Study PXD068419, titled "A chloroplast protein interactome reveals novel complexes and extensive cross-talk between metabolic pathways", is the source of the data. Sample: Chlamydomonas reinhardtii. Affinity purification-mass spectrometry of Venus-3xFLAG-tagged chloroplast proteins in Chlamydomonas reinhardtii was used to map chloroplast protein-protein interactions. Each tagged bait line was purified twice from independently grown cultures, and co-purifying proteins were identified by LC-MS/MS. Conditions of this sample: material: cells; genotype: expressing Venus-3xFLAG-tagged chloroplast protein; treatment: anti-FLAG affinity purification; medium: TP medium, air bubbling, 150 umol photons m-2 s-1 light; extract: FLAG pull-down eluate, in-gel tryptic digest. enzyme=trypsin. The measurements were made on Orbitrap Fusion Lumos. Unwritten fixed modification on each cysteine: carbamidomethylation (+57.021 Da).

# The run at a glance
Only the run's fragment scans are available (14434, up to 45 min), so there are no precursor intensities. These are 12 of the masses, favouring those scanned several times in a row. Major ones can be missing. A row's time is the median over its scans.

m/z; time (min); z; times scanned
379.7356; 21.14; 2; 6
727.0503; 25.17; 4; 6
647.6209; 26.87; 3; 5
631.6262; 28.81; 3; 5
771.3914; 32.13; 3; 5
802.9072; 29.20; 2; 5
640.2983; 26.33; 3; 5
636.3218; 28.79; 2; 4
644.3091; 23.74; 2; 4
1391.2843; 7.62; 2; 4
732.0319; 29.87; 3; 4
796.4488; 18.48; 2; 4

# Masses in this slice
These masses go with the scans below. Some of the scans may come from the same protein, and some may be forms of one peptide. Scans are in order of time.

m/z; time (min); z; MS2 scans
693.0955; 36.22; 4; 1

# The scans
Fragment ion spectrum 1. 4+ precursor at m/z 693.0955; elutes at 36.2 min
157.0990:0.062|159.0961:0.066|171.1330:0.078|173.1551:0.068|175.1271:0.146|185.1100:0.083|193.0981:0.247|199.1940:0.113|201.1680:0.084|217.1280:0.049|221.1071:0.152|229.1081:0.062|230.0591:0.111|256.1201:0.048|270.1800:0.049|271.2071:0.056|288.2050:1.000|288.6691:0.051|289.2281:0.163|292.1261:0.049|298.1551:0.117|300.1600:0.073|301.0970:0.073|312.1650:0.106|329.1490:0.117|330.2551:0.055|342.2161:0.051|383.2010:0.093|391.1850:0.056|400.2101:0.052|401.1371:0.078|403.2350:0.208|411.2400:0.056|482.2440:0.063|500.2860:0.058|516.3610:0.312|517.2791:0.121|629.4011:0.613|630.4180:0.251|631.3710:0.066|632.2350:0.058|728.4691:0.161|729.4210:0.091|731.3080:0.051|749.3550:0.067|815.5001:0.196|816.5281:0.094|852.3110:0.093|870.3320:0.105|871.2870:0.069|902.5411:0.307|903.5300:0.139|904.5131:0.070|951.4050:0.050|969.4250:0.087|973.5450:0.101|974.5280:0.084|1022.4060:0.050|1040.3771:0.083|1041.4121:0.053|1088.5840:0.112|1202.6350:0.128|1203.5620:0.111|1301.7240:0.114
Matched peaks:
- y2, 288.2050
- y3, 403.2350
- y5, 629.4011
- y6, 728.4691
- y7, 815.5001
- y8, 902.5411
- y9, 973.5450
- y10, 1088.5840
- y11, 1202.6350
- y12, 1301.7240
- b3, 292.1261
- b9, 870.3320
- b10, 969.4250
- b9-H2O, 852.3110
- b10-H2O, 951.4050
- b11-H2O, 1022.4060
- a2, 193.0981
- internal ALD, 300.1600
- internal VND, 329.1490
- y8 isotope, 903.5300
Best match: GYAGDM[+15.9949]TSAVALDTVVNDASSVLIDIR (0.99)
Source protein: Rhodanese domain-containing protein (CHLRE_12g497300v5, A8JGM1)

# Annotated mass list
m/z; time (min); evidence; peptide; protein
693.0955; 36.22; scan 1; GYAGDM[+15.9949]TSAVALDTVVNDASSVLIDIR; Rhodanese domain-containing protein (A8JGM1)